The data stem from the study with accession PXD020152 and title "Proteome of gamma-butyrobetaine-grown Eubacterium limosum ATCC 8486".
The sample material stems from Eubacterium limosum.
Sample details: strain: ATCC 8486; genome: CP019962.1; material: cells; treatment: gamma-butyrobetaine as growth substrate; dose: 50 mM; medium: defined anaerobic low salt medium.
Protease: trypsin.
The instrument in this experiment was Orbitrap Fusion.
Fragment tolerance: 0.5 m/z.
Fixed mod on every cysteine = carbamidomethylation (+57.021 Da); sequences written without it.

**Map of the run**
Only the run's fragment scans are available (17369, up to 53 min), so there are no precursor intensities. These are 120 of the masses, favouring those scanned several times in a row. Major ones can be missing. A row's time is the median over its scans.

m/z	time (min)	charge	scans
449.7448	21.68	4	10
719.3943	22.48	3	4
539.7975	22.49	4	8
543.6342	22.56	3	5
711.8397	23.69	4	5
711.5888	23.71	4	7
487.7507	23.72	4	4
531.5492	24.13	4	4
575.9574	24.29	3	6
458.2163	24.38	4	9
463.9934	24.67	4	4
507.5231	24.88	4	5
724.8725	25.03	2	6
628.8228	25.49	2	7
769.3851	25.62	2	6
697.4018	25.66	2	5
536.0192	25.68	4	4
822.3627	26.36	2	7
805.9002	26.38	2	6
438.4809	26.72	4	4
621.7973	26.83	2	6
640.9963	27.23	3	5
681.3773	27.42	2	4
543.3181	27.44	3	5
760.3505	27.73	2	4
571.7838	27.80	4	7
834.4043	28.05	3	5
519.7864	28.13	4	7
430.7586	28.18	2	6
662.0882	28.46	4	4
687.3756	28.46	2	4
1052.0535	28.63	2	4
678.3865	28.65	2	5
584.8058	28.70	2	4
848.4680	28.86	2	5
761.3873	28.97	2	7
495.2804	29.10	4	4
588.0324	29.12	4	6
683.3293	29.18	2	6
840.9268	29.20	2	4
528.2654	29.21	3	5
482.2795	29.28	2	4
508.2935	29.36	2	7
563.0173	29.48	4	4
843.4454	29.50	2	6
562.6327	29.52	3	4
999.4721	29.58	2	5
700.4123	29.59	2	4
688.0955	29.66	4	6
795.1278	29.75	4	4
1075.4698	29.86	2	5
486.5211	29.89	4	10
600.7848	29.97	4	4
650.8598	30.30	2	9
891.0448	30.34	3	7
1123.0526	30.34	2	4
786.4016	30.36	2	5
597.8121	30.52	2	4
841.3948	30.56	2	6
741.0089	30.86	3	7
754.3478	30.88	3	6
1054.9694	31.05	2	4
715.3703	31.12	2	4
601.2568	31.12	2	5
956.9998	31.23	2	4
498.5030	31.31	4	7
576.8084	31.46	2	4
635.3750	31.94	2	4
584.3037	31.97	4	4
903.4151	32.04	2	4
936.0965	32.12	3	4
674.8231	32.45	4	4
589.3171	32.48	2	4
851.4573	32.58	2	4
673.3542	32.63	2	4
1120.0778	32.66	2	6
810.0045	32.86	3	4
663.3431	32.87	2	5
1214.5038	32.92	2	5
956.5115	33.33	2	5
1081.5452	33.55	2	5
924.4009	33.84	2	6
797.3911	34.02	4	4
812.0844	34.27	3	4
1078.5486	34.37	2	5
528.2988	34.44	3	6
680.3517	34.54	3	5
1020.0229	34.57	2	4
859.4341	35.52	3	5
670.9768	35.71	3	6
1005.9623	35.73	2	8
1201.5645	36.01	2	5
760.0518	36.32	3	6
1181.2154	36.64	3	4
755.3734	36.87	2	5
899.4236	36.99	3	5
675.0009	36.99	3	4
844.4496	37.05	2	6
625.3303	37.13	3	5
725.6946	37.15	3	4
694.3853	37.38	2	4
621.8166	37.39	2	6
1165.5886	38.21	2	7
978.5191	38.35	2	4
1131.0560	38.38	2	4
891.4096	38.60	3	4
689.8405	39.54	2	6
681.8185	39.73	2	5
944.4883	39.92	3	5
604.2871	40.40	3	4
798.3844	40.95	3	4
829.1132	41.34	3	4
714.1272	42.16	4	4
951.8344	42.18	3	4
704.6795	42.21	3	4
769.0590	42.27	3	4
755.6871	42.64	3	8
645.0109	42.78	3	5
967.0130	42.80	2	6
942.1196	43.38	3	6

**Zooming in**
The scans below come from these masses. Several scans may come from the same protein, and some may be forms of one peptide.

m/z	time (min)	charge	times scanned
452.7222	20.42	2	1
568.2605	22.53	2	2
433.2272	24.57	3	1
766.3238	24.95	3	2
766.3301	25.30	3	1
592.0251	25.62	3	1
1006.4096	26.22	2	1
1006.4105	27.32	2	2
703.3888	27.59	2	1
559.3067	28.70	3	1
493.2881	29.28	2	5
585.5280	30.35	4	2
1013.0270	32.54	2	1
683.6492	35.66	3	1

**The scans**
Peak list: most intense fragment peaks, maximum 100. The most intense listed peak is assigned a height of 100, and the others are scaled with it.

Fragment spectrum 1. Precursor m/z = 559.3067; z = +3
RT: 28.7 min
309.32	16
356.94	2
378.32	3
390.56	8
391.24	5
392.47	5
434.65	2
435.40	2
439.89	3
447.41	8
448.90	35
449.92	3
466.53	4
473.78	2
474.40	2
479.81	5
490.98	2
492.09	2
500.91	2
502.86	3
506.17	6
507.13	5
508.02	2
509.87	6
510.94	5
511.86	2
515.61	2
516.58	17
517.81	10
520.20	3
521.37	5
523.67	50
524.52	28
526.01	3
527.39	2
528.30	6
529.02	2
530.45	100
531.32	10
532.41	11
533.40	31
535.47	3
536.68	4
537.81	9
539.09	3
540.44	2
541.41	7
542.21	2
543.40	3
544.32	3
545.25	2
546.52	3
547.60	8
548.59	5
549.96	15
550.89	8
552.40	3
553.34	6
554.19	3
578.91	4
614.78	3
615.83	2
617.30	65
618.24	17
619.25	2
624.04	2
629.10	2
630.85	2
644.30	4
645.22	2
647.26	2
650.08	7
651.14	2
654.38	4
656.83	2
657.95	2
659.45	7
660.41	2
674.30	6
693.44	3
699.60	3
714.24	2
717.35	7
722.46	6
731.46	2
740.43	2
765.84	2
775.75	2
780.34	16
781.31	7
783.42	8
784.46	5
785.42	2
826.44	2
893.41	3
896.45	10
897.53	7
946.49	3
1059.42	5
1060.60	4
Explained peaks: y6 at 520.20; y7 +P at 617.30; y7++ at 309.32; y8 +Y at 780.34; y9 +I at 893.41; b6 at 654.38; b7 +E at 783.42; b8 +I at 896.45; b8++ at 448.90; b9++ +Y at 530.45; y7 13C at 618.24; y8 13C at 781.31; b7 13C at 784.46; b8 13C at 897.53
Suggested sequence: VRGDILEIYPAASSGK
Estimated confidence: near certain
Protein: UvrABC system protein B (uvrB, A0AAC9W3F0)

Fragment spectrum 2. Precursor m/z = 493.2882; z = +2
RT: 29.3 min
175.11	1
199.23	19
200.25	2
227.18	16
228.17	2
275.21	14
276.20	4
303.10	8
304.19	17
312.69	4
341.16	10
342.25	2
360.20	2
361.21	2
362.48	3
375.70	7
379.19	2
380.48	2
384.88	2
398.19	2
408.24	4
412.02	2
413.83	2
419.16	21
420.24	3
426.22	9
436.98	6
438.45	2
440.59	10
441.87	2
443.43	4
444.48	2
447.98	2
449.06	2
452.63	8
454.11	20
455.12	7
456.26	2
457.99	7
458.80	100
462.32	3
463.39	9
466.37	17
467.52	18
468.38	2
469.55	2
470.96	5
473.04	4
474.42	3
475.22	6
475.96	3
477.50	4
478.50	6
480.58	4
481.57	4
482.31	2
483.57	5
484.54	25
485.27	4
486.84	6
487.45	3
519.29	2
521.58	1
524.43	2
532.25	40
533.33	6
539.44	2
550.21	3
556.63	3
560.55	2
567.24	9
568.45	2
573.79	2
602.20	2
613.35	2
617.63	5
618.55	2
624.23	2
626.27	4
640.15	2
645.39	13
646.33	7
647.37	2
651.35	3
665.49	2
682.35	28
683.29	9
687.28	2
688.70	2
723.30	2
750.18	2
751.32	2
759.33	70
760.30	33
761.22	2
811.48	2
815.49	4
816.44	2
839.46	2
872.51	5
Explained peaks: y2 +ER at 304.19; y3 +D at 419.16; y4 +I at 532.25; y5 +L at 645.39; y6 +N at 759.33; y7 +L at 872.51; b2 +IL at 227.18; b3 +N at 341.16; b5 +LI at 567.24; b6 +D at 682.35; a2 at 199.23; a4 at 426.22; parent-H2O++ at 484.54; y3 13C at 420.24; y4 13C at 533.33; b6 13C at 683.29; y6 13C at 760.30
Suggested sequence: ILNLIDER
Estimated confidence: near certain
Protein: Transcriptional regulator (B2M23_05215, A0AAC9W2H8)

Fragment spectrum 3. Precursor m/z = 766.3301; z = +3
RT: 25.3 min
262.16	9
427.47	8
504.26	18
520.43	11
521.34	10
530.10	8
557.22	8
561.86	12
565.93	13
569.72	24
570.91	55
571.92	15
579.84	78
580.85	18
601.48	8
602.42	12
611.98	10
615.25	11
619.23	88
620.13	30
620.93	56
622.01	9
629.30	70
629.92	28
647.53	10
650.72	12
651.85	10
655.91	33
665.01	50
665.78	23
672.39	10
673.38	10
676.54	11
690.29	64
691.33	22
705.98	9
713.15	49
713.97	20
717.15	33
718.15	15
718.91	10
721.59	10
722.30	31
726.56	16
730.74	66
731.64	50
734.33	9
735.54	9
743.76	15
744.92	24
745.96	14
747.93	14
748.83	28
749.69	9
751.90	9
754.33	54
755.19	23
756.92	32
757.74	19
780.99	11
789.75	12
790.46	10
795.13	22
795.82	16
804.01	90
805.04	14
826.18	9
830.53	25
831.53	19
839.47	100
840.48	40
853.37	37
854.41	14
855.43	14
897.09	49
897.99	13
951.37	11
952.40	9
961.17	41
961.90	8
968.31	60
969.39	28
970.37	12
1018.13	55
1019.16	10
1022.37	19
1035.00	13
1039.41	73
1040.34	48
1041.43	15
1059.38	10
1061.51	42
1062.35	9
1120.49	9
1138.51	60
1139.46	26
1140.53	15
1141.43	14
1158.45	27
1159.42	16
Explained peaks: y2 +SR at 262.16; y4 +QN at 504.26; y5 +D at 619.23; y6 +A at 690.29; y7 +Y at 853.37; y8 +D at 968.31; y9 +A at 1039.41; y10 +V at 1138.51; y10++ at 569.72; y12++ +NV at 676.54; y15++ +NDE at 855.43; b9 at 1059.38; b10 +V at 1158.45; b10++ at 579.84; b11++ +V at 629.30; b12++ +A at 665.01; b13++ +D at 722.30; b14++ +Y at 804.01; b15++ +A at 839.47; b16++ +D at 897.09; b17++ +Q at 961.17; b18++ +N at 1018.13; b19++ +S at 1061.51; y8-NH3 at 951.37; y9-NH3 at 1022.37; y5 13C at 620.13; y6 13C at 691.33; y7 13C at 854.41; y8 13C at 969.39; y9 13C at 1040.34; y10 13C at 1139.46; b10 13C at 1159.42
Suggested sequence: EREGDNDENVVADYADQNSR via the M+1 peak
Estimated confidence: near certain
Protein: Amidophosphoribosyltransferase (B2M23_19160, A0AAC9W4N7)

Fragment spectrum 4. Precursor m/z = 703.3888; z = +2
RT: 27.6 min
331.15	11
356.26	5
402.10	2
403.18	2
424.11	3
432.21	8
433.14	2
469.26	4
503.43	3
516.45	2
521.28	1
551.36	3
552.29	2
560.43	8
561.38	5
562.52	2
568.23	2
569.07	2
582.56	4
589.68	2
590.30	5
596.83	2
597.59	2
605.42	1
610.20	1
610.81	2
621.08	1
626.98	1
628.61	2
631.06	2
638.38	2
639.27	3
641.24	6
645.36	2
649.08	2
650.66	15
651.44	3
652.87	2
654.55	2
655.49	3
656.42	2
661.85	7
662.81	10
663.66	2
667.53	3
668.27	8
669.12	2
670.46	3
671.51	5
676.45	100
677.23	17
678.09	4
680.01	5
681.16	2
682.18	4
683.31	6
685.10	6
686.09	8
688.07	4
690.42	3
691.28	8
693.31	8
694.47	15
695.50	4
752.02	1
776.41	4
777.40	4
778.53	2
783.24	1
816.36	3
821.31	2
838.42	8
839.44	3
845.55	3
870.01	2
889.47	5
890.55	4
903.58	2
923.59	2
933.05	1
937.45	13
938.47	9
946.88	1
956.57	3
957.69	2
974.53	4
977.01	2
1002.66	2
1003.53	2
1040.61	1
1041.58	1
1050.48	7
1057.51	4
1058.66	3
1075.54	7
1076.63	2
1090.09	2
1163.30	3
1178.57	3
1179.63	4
Explained peaks: y3 +PSK at 331.15; y4 +T at 432.21; y6 +SA at 590.30; y7 +T at 691.28; y8 +F at 838.42; y9 +V at 937.45; y10 +I at 1050.48; y11 +Q at 1178.57; b3 +INQ at 356.26; b4 +I at 469.26; b5 +V at 568.23; b7 +FT at 816.36; b9 +SA at 974.53; b10 +T at 1075.54; b5-NH3 at 551.36; b9-H2O at 956.57; b10-H2O at 1057.51; parent-H2O++ at 694.47; y4 13C at 433.14; y8 13C at 839.44; y9 13C at 938.47; b9-H2O 13C at 957.69; b10-H2O 13C at 1058.66; b10 13C at 1076.63
Suggested sequence: INQIVFTSATPSK
Estimated confidence: near certain
Protein: UvrABC system protein B (uvrB, A0AAC9W3F0)

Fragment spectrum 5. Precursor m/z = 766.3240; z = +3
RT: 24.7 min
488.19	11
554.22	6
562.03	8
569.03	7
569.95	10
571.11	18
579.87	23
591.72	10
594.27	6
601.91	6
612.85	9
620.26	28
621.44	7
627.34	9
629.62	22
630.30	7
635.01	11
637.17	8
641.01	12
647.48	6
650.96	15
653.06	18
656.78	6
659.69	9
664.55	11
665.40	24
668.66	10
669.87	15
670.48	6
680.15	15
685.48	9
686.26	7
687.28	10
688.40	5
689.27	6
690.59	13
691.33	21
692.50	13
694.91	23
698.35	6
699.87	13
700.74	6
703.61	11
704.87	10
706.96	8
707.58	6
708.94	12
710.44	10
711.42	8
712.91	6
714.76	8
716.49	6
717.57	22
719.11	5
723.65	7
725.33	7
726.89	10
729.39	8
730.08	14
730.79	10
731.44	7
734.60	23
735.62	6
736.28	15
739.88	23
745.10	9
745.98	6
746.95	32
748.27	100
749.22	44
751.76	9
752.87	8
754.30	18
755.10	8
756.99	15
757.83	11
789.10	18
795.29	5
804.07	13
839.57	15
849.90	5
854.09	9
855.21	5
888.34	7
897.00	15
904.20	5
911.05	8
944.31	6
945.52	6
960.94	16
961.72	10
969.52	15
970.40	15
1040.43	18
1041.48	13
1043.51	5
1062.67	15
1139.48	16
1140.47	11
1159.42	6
Explained peaks: y5 at 620.26; y6 +A at 691.33; y8 +DY at 969.52; y9 +A at 1040.43; y10 +V at 1139.48; b10++ at 579.87; b14++ at 804.07; b15++ +A at 839.57; b16++ +D at 897.00; b17++ +Q at 960.94; y4-NH3 at 488.19; y5 13C at 621.44; y9 13C at 1041.48
Suggested sequence: EREGDNDENVVADYADQN(deam)SR
Estimated confidence: likely
Lower-ranked matches: EREGDNDENVVADYADQ(deam)NSR, long shot
Protein: Amidophosphoribosyltransferase (B2M23_19160, A0AAC9W4N7)

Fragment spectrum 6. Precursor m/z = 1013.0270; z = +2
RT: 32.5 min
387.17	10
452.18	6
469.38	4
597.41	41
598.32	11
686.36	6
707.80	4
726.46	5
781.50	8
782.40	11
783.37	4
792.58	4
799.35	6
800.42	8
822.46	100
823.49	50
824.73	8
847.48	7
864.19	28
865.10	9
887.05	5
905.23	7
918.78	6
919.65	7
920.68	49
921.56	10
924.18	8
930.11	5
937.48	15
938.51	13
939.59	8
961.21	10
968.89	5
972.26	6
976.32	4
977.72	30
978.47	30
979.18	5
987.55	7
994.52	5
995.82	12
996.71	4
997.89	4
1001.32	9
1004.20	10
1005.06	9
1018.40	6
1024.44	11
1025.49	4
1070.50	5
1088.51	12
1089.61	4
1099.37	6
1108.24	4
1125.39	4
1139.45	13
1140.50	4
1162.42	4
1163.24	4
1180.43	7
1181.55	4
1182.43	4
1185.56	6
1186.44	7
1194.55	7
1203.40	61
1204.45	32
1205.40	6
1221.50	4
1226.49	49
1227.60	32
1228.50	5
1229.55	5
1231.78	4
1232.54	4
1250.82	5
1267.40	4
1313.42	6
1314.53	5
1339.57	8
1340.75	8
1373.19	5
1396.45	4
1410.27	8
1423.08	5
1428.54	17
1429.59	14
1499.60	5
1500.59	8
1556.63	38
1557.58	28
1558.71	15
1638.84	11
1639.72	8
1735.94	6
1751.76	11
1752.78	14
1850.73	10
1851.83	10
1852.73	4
Explained peaks: y3 +IVR at 387.17; y5 +PL at 597.41; y7 +PQ at 822.46; y8 +D at 937.48; y9 +S at 1024.44; y10 +D at 1139.45; y11 +S at 1226.49; y12 +I at 1339.57; y13 +C at 1499.60; y14 +G at 1556.63; y16++ +GI at 864.19; y17++ +I at 920.68; b7 at 686.36; b8 +I at 799.35; b10 +SD at 1001.32; b11 +S at 1088.51; b12 +D at 1203.40; b14 +PQ at 1428.54; b17 +PLI at 1751.76; b18 +V at 1850.73; b5-NH3 at 452.18; b8-NH3 at 782.40; b11-H2O at 1070.50; b12-H2O at 1185.56; b12-NH3 at 1186.44; parent-H2O++ at 1004.20; y5 13C at 598.32; b8-NH3 13C at 783.37; y7 13C at 823.49; y9 13C at 1025.49; b11 13C at 1089.61; y10 13C at 1140.50; b12 13C at 1204.45; y11 13C at 1227.60; y12 13C at 1340.75; b14 13C at 1429.59; y14 13C at 1557.58; b17 13C at 1752.78; b18 13C at 1851.83
Suggested sequence: GQIGIGCISDSDPQPLIVR
Estimated confidence: near certain
Protein: Amidophosphoribosyltransferase (B2M23_19160, A0AAC9W4N7)

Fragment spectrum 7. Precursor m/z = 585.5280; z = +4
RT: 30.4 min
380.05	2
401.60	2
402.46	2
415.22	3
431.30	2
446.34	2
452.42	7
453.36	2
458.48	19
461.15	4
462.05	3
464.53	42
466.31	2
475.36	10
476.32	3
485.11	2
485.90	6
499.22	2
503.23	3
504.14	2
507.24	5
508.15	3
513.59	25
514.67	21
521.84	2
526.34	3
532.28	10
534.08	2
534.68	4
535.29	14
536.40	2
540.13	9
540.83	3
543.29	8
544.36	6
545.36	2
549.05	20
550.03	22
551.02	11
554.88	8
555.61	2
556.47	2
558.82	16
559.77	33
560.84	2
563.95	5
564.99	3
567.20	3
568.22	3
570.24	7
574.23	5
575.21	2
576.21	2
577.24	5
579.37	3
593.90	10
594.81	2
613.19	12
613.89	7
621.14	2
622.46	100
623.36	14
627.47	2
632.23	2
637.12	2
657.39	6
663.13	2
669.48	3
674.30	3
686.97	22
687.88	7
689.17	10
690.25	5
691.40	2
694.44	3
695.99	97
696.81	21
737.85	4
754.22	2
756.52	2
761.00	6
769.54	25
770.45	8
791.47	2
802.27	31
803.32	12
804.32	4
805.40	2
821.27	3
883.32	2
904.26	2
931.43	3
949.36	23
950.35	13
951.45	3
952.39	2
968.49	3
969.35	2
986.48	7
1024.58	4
Explained peaks: y9++ at 543.29; y10++ +T at 593.90; y11++ +G at 622.46; y12++ +F at 695.99; y12+++ at 464.53; y13++ +F at 769.54; b4 at 503.23; b5 +A at 574.23; b6 +D at 689.17; b7 +L at 802.27; b8 +F at 949.36; b8++ at 475.36; b9++ +F at 549.05; y12-H2O++ at 686.97; y16+++ or y11-H2O++ at 613.19; b5 13C at 575.21; b6 13C at 690.25; b7 13C at 803.32; b8 13C at 950.35
Suggested sequence: KDCVADLFFGTDYHSHLGTR
Estimated confidence: near certain
Protein: Amidophosphoribosyltransferase (B2M23_19160, A0AAC9W4N7)

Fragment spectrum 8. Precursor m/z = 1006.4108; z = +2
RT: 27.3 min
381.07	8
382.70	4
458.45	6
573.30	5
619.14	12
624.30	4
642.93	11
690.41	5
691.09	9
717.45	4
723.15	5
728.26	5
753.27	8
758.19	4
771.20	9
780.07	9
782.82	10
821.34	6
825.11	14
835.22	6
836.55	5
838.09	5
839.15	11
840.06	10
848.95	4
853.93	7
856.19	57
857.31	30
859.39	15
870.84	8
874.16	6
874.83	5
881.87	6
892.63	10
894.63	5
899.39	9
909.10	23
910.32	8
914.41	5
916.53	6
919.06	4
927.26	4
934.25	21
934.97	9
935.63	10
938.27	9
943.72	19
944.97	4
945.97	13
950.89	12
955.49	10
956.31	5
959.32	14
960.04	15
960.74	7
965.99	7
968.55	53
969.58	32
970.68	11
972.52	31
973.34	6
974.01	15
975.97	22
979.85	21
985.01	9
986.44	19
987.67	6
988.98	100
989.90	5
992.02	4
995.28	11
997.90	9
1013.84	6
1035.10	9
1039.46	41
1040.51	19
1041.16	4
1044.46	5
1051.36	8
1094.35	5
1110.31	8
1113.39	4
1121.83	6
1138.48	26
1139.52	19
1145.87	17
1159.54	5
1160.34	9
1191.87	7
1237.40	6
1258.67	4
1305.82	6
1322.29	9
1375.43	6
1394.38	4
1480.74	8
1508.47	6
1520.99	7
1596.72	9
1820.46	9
Explained peaks: y5 at 619.14; y6 +A at 690.41; y8 +DY at 968.55; y9 +A at 1039.46; y10 +V at 1138.48; y13 +ENV at 1480.74; b8 at 874.16; b10 +VA at 1044.46; b11 +D at 1159.54; b12 +Y at 1322.29; b14 +AD at 1508.47; b7-NH3 at 758.19; b9-H2O at 955.49; b13-H2O at 1375.43; y15++ or b8-H2O at 856.19; y8 13C at 969.58; y9 13C at 1040.51; y10 13C at 1139.52
Suggested sequence: EGDN(deam)DENVVADYADQNSR
Estimated confidence: toss-up
Lower-ranked matches: EGDNDEN(deam)VVADYADQNSR, long shot
Protein: Amidophosphoribosyltransferase (B2M23_19160, A0AAC9W4N7), if the peptide is right

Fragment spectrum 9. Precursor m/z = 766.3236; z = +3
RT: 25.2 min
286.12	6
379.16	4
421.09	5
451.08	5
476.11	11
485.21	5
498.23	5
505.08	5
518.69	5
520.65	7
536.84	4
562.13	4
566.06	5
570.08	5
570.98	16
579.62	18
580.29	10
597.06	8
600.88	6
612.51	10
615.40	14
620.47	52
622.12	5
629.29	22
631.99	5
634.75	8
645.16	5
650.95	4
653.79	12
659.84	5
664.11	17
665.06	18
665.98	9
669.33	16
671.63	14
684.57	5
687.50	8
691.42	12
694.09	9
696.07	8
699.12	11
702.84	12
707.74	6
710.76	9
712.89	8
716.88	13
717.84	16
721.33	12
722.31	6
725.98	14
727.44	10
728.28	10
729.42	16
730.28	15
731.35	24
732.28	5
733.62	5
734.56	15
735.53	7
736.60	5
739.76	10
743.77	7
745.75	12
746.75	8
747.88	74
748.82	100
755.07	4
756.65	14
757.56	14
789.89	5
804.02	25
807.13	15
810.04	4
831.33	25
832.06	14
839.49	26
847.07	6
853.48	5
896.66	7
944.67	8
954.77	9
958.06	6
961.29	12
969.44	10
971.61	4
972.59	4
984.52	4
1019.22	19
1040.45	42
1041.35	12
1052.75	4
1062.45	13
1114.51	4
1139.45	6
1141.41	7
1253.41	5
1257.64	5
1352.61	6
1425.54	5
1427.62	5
Explained peaks: y6 at 691.42; y8 +DY at 969.44; y8++ at 485.21; y9 +A at 1040.45; y10 +V at 1139.45; y12 +NV at 1352.61; b2 +ER at 286.12; b10++ at 579.62; b11 +V at 1257.64; b11++ at 629.29; b12++ +A at 665.06; b14++ +DY at 804.02; b15++ +A at 839.49; b17++ +DQ at 961.29; b13-H2O at 1425.54
Suggested sequence: EREGDNDENVVADYADQN(deam)SR
Estimated confidence: toss-up
Lower-ranked matches: EREGDNDENVVADYADQ(deam)NSR, toss-up
Protein: Amidophosphoribosyltransferase (B2M23_19160, A0AAC9W4N7)

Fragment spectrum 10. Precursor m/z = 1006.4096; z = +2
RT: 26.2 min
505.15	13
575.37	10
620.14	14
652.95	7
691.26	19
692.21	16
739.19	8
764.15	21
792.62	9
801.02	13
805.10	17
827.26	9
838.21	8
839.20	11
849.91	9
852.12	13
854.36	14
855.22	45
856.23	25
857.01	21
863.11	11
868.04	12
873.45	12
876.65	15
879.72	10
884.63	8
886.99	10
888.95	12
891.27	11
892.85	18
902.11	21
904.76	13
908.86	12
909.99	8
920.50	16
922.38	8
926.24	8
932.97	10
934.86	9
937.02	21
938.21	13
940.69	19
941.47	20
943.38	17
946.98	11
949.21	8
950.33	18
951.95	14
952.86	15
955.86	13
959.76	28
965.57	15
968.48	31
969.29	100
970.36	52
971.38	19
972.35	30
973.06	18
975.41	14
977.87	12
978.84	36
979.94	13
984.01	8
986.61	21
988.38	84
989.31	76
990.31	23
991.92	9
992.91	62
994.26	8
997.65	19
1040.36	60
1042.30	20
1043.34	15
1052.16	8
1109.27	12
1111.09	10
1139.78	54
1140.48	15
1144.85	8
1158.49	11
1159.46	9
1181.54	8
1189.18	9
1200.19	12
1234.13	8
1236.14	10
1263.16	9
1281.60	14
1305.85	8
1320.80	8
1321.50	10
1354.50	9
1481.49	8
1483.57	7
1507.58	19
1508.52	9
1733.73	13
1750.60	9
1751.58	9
Explained peaks: y4 at 505.15; y5 +D at 620.14; y6 +A at 691.26; y7 +Y at 854.36; y8 +D at 969.29; y9 +A at 1040.36; y13 at 1481.49; b9 at 972.35; b11 +AD at 1158.49; b12 +Y at 1321.50; b14 +AD at 1507.58; b16 +QN(deam) at 1750.60; b8-H2O at 855.22; b11-H2O at 1140.48; parent-H2O++ at 997.65; y8 13C at 970.36; b11 13C at 1159.46; b14 13C at 1508.52; b16 13C at 1751.58
Suggested sequence: EGDNDENVVADYADQN(deam)SR
Estimated confidence: likely
Lower-ranked matches: EGDNDENVVADYADQ(deam)NSR, long shot
Protein: Amidophosphoribosyltransferase (B2M23_19160, A0AAC9W4N7)

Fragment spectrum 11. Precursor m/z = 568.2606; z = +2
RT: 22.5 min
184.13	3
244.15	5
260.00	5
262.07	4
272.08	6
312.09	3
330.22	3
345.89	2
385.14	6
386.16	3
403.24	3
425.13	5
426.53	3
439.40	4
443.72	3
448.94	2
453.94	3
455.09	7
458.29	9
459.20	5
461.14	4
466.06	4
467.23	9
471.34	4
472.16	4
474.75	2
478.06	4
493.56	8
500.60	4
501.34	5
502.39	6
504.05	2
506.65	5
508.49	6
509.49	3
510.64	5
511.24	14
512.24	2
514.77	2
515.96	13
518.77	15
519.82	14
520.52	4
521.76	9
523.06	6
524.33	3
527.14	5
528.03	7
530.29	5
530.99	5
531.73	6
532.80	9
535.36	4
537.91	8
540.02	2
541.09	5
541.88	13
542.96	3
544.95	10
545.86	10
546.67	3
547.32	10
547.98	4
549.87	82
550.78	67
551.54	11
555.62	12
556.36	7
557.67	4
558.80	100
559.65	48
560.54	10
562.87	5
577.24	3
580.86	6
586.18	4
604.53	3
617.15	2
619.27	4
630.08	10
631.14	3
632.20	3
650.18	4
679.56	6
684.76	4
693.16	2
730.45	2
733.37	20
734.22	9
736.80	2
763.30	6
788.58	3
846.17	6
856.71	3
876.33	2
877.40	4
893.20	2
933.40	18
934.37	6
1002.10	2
Explained peaks: y5 at 619.27; y6 +N at 733.37; y8 +SI at 933.40; y8++ at 467.23; y9++ +S at 511.24; b4 at 403.24; b6 +ND at 632.20; y2-H2O at 244.15; y8-H2O++ at 458.29; b3-H2O at 272.08; b4-H2O at 385.14; parent-H2O++ at 558.80; y6 13C at 734.22; y8 13C at 934.37
Suggested sequence: DSSINDEIDK
Estimated confidence: near certain
Protein: UvrABC system protein B (uvrB, A0AAC9W3F0)

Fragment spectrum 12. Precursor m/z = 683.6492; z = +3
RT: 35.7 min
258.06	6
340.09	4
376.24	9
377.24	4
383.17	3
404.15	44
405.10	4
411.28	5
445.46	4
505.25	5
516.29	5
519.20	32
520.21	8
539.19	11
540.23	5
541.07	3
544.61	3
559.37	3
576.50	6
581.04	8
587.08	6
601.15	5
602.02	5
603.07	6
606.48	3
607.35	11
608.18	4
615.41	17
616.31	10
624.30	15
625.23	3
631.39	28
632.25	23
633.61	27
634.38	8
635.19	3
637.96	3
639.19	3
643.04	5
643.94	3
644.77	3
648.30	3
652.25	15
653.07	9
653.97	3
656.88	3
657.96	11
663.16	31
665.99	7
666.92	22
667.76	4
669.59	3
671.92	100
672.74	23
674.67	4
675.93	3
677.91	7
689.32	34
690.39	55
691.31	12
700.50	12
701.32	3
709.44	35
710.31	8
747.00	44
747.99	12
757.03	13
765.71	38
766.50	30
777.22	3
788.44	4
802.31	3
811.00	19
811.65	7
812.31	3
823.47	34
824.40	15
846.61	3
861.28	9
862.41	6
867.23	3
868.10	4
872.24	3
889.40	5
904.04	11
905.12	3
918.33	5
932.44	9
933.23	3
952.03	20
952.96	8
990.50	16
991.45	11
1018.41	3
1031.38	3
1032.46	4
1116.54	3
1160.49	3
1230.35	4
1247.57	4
Explained peaks: y3 +PCK at 404.15; y4 +D at 519.20; y6 +GI at 689.32; y7 +I at 802.31; y8 +S at 889.40; y9 +E at 1018.41; b7 at 918.33; b8 +I at 1031.38; b8++ at 516.29; b9 +E at 1160.49; b10 +S at 1247.57; b10++ at 624.30; b12++ +IG at 709.44; b13++ +I at 765.71; b14++ +D at 823.47; b16++ +PC at 952.03; b10-H2O++ at 615.41; b11-H2O++ at 671.92; b12-H2O++ at 700.50; b13-H2O++ at 757.03; y3 13C at 405.10; y4 13C at 520.21
Suggested sequence: YHELEDMIESIGIDPCK
Estimated confidence: near certain
Protein: Amidophosphoribosyltransferase (B2M23_19160, A0AAC9W4N7)

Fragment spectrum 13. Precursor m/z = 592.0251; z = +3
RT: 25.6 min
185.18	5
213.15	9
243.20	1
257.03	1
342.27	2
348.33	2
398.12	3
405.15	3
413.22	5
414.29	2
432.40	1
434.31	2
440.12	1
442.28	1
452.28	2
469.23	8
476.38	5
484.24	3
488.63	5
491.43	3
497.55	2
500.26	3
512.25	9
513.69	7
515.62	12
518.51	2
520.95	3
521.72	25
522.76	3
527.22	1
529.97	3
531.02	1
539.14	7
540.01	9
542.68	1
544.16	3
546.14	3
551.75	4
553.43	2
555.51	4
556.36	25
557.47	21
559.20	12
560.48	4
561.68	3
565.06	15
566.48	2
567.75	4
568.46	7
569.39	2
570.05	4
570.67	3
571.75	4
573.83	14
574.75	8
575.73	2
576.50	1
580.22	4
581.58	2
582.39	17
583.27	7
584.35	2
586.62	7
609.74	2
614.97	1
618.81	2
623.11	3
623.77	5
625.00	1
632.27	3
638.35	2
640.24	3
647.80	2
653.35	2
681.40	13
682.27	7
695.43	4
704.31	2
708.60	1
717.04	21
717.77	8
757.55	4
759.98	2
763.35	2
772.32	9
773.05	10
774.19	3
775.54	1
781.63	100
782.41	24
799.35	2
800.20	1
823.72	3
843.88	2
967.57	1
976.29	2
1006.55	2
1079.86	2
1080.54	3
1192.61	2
Explained peaks: y3 +HNK at 398.12; y4 +A at 469.23; y5 +I at 582.39; y6 +I at 695.43; y10++ at 567.75; y12++ +VQ at 681.40; y13++ +A at 717.04; y14++ +E at 781.63; y14+++ at 521.72; b2 +VI at 213.15; b3 +E at 342.27; b4 +A at 413.22; b5 +V at 512.25; b6 +Q at 640.24; b11 at 1192.61; b14++ +IAH at 757.55; a2 at 185.18; y15+++ or y10-H2O++ at 559.20; b4 13C at 414.29; y5 13C at 583.27
Suggested sequence: VIEAVQKPTLIIAHNK
Estimated confidence: near certain
Protein: UvrABC system protein B (uvrB, A0AAC9W3F0)

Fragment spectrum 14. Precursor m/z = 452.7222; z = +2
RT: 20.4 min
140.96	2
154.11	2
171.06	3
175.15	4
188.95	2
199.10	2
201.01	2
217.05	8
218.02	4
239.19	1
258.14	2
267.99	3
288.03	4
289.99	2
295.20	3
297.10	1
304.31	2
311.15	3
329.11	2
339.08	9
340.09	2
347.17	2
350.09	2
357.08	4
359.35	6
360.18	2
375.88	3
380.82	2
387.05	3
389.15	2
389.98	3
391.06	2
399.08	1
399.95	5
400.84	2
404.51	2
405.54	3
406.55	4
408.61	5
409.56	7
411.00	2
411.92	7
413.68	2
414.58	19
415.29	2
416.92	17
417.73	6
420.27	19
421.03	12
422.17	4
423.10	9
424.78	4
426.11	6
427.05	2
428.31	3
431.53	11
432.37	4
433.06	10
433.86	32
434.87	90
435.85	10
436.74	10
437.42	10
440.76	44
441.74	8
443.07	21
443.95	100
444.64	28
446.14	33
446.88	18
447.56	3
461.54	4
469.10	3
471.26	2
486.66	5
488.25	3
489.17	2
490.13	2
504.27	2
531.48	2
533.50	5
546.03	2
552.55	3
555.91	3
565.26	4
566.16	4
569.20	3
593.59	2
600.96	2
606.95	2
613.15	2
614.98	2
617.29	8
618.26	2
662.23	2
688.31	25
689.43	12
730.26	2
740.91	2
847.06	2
Explained peaks: y1 +R at 175.15; y3 +AL at 359.35; y4 +E at 488.25; y6 +AE at 688.31; b2 +SE at 217.05; y4-NH3 at 471.26; parent-H2O++ at 443.95; parent-NH3++ at 444.64; y3 13C at 360.18; y6 13C at 689.43
Suggested sequence: SEAEEALR
Estimated confidence: near certain
Protein: DUF5714 domain-containing protein (B2M23_10705, A0AAC9QUE2)

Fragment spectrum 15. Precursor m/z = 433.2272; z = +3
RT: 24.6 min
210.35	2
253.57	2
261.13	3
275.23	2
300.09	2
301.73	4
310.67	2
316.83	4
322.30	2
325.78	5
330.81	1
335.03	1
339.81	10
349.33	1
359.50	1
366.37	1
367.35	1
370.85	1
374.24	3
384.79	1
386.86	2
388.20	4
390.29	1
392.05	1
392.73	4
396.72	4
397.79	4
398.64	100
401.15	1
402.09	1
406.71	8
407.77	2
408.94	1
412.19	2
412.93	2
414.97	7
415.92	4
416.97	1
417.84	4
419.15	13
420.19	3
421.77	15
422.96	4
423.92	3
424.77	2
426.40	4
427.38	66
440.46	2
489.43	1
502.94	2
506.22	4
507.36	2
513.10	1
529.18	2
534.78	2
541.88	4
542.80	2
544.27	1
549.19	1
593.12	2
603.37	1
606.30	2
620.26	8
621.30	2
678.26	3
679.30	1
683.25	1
Explained peaks: y3 +PFR at 419.15; y4 +S at 506.22; y5 +N at 620.26; y5++ at 310.67; b6 at 678.26; b6++ at 339.81; b7++ +N at 396.72; parent-H2O+++ at 427.38; y3 13C at 420.19; y4 13C at 507.36; y5 13C at 621.30; b6 13C at 679.30
Suggested sequence: AIHNIENSPFR
Estimated confidence: very likely
Protein: Amidophosphoribosyltransferase (B2M23_19160, A0AAC9W4N7)

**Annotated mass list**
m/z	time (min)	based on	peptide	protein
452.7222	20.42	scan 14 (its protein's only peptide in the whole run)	SEAEEALR	DUF5714 domain-containing protein (A0AAC9QUE2) (rests on one peptide)
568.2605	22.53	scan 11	DSSINDEIDK	uvrB
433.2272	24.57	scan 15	AIHNIENSPFR	Amidophosphoribosyltransferase (A0AAC9W4N7)
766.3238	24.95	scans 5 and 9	EREGDNDENVVADYADQN(deam)SR (site uncertain)	Amidophosphoribosyltransferase (A0AAC9W4N7)
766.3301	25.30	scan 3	EREGDNDENVVADYADQNSR via the M+1 peak	Amidophosphoribosyltransferase (A0AAC9W4N7)
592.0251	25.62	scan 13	VIEAVQKPTLIIAHNK	uvrB
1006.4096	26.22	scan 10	EGDNDENVVADYADQN(deam)SR (site uncertain)	Amidophosphoribosyltransferase (A0AAC9W4N7)
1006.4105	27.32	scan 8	EGDN(deam)DENVVADYADQNSR (uncertain)	Amidophosphoribosyltransferase (A0AAC9W4N7), if the peptide is right
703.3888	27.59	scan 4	INQIVFTSATPSK	uvrB
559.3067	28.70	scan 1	VRGDILEIYPAASSGK	uvrB
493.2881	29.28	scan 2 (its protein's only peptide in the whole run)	ILNLIDER	Transcriptional regulator (A0AAC9W2H8) (rests on one peptide)
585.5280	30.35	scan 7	KDCVADLFFGTDYHSHLGTR	Amidophosphoribosyltransferase (A0AAC9W4N7)
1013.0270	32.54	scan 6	GQIGIGCISDSDPQPLIVR	Amidophosphoribosyltransferase (A0AAC9W4N7)
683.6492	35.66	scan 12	YHELEDMIESIGIDPCK	Amidophosphoribosyltransferase (A0AAC9W4N7)

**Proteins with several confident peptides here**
- Scans 1, 4, 11 and 13: 4 peptides of UvrABC system protein B (uvrB, A0AAC9W3F0). These scans cover residues 51-66, 111-120, 194-209 and 385-397 of its 653 residues.
- Scans 3, 5, 6, 7, 9, 10, 12 and 15: 6 peptides of Amidophosphoribosyltransferase (B2M23_19160, A0AAC9W4N7). These scans cover residues 11-30, 46-56, 68-86, 404-423 and 443-459 of its 469 residues. Scan 8 may belong here too.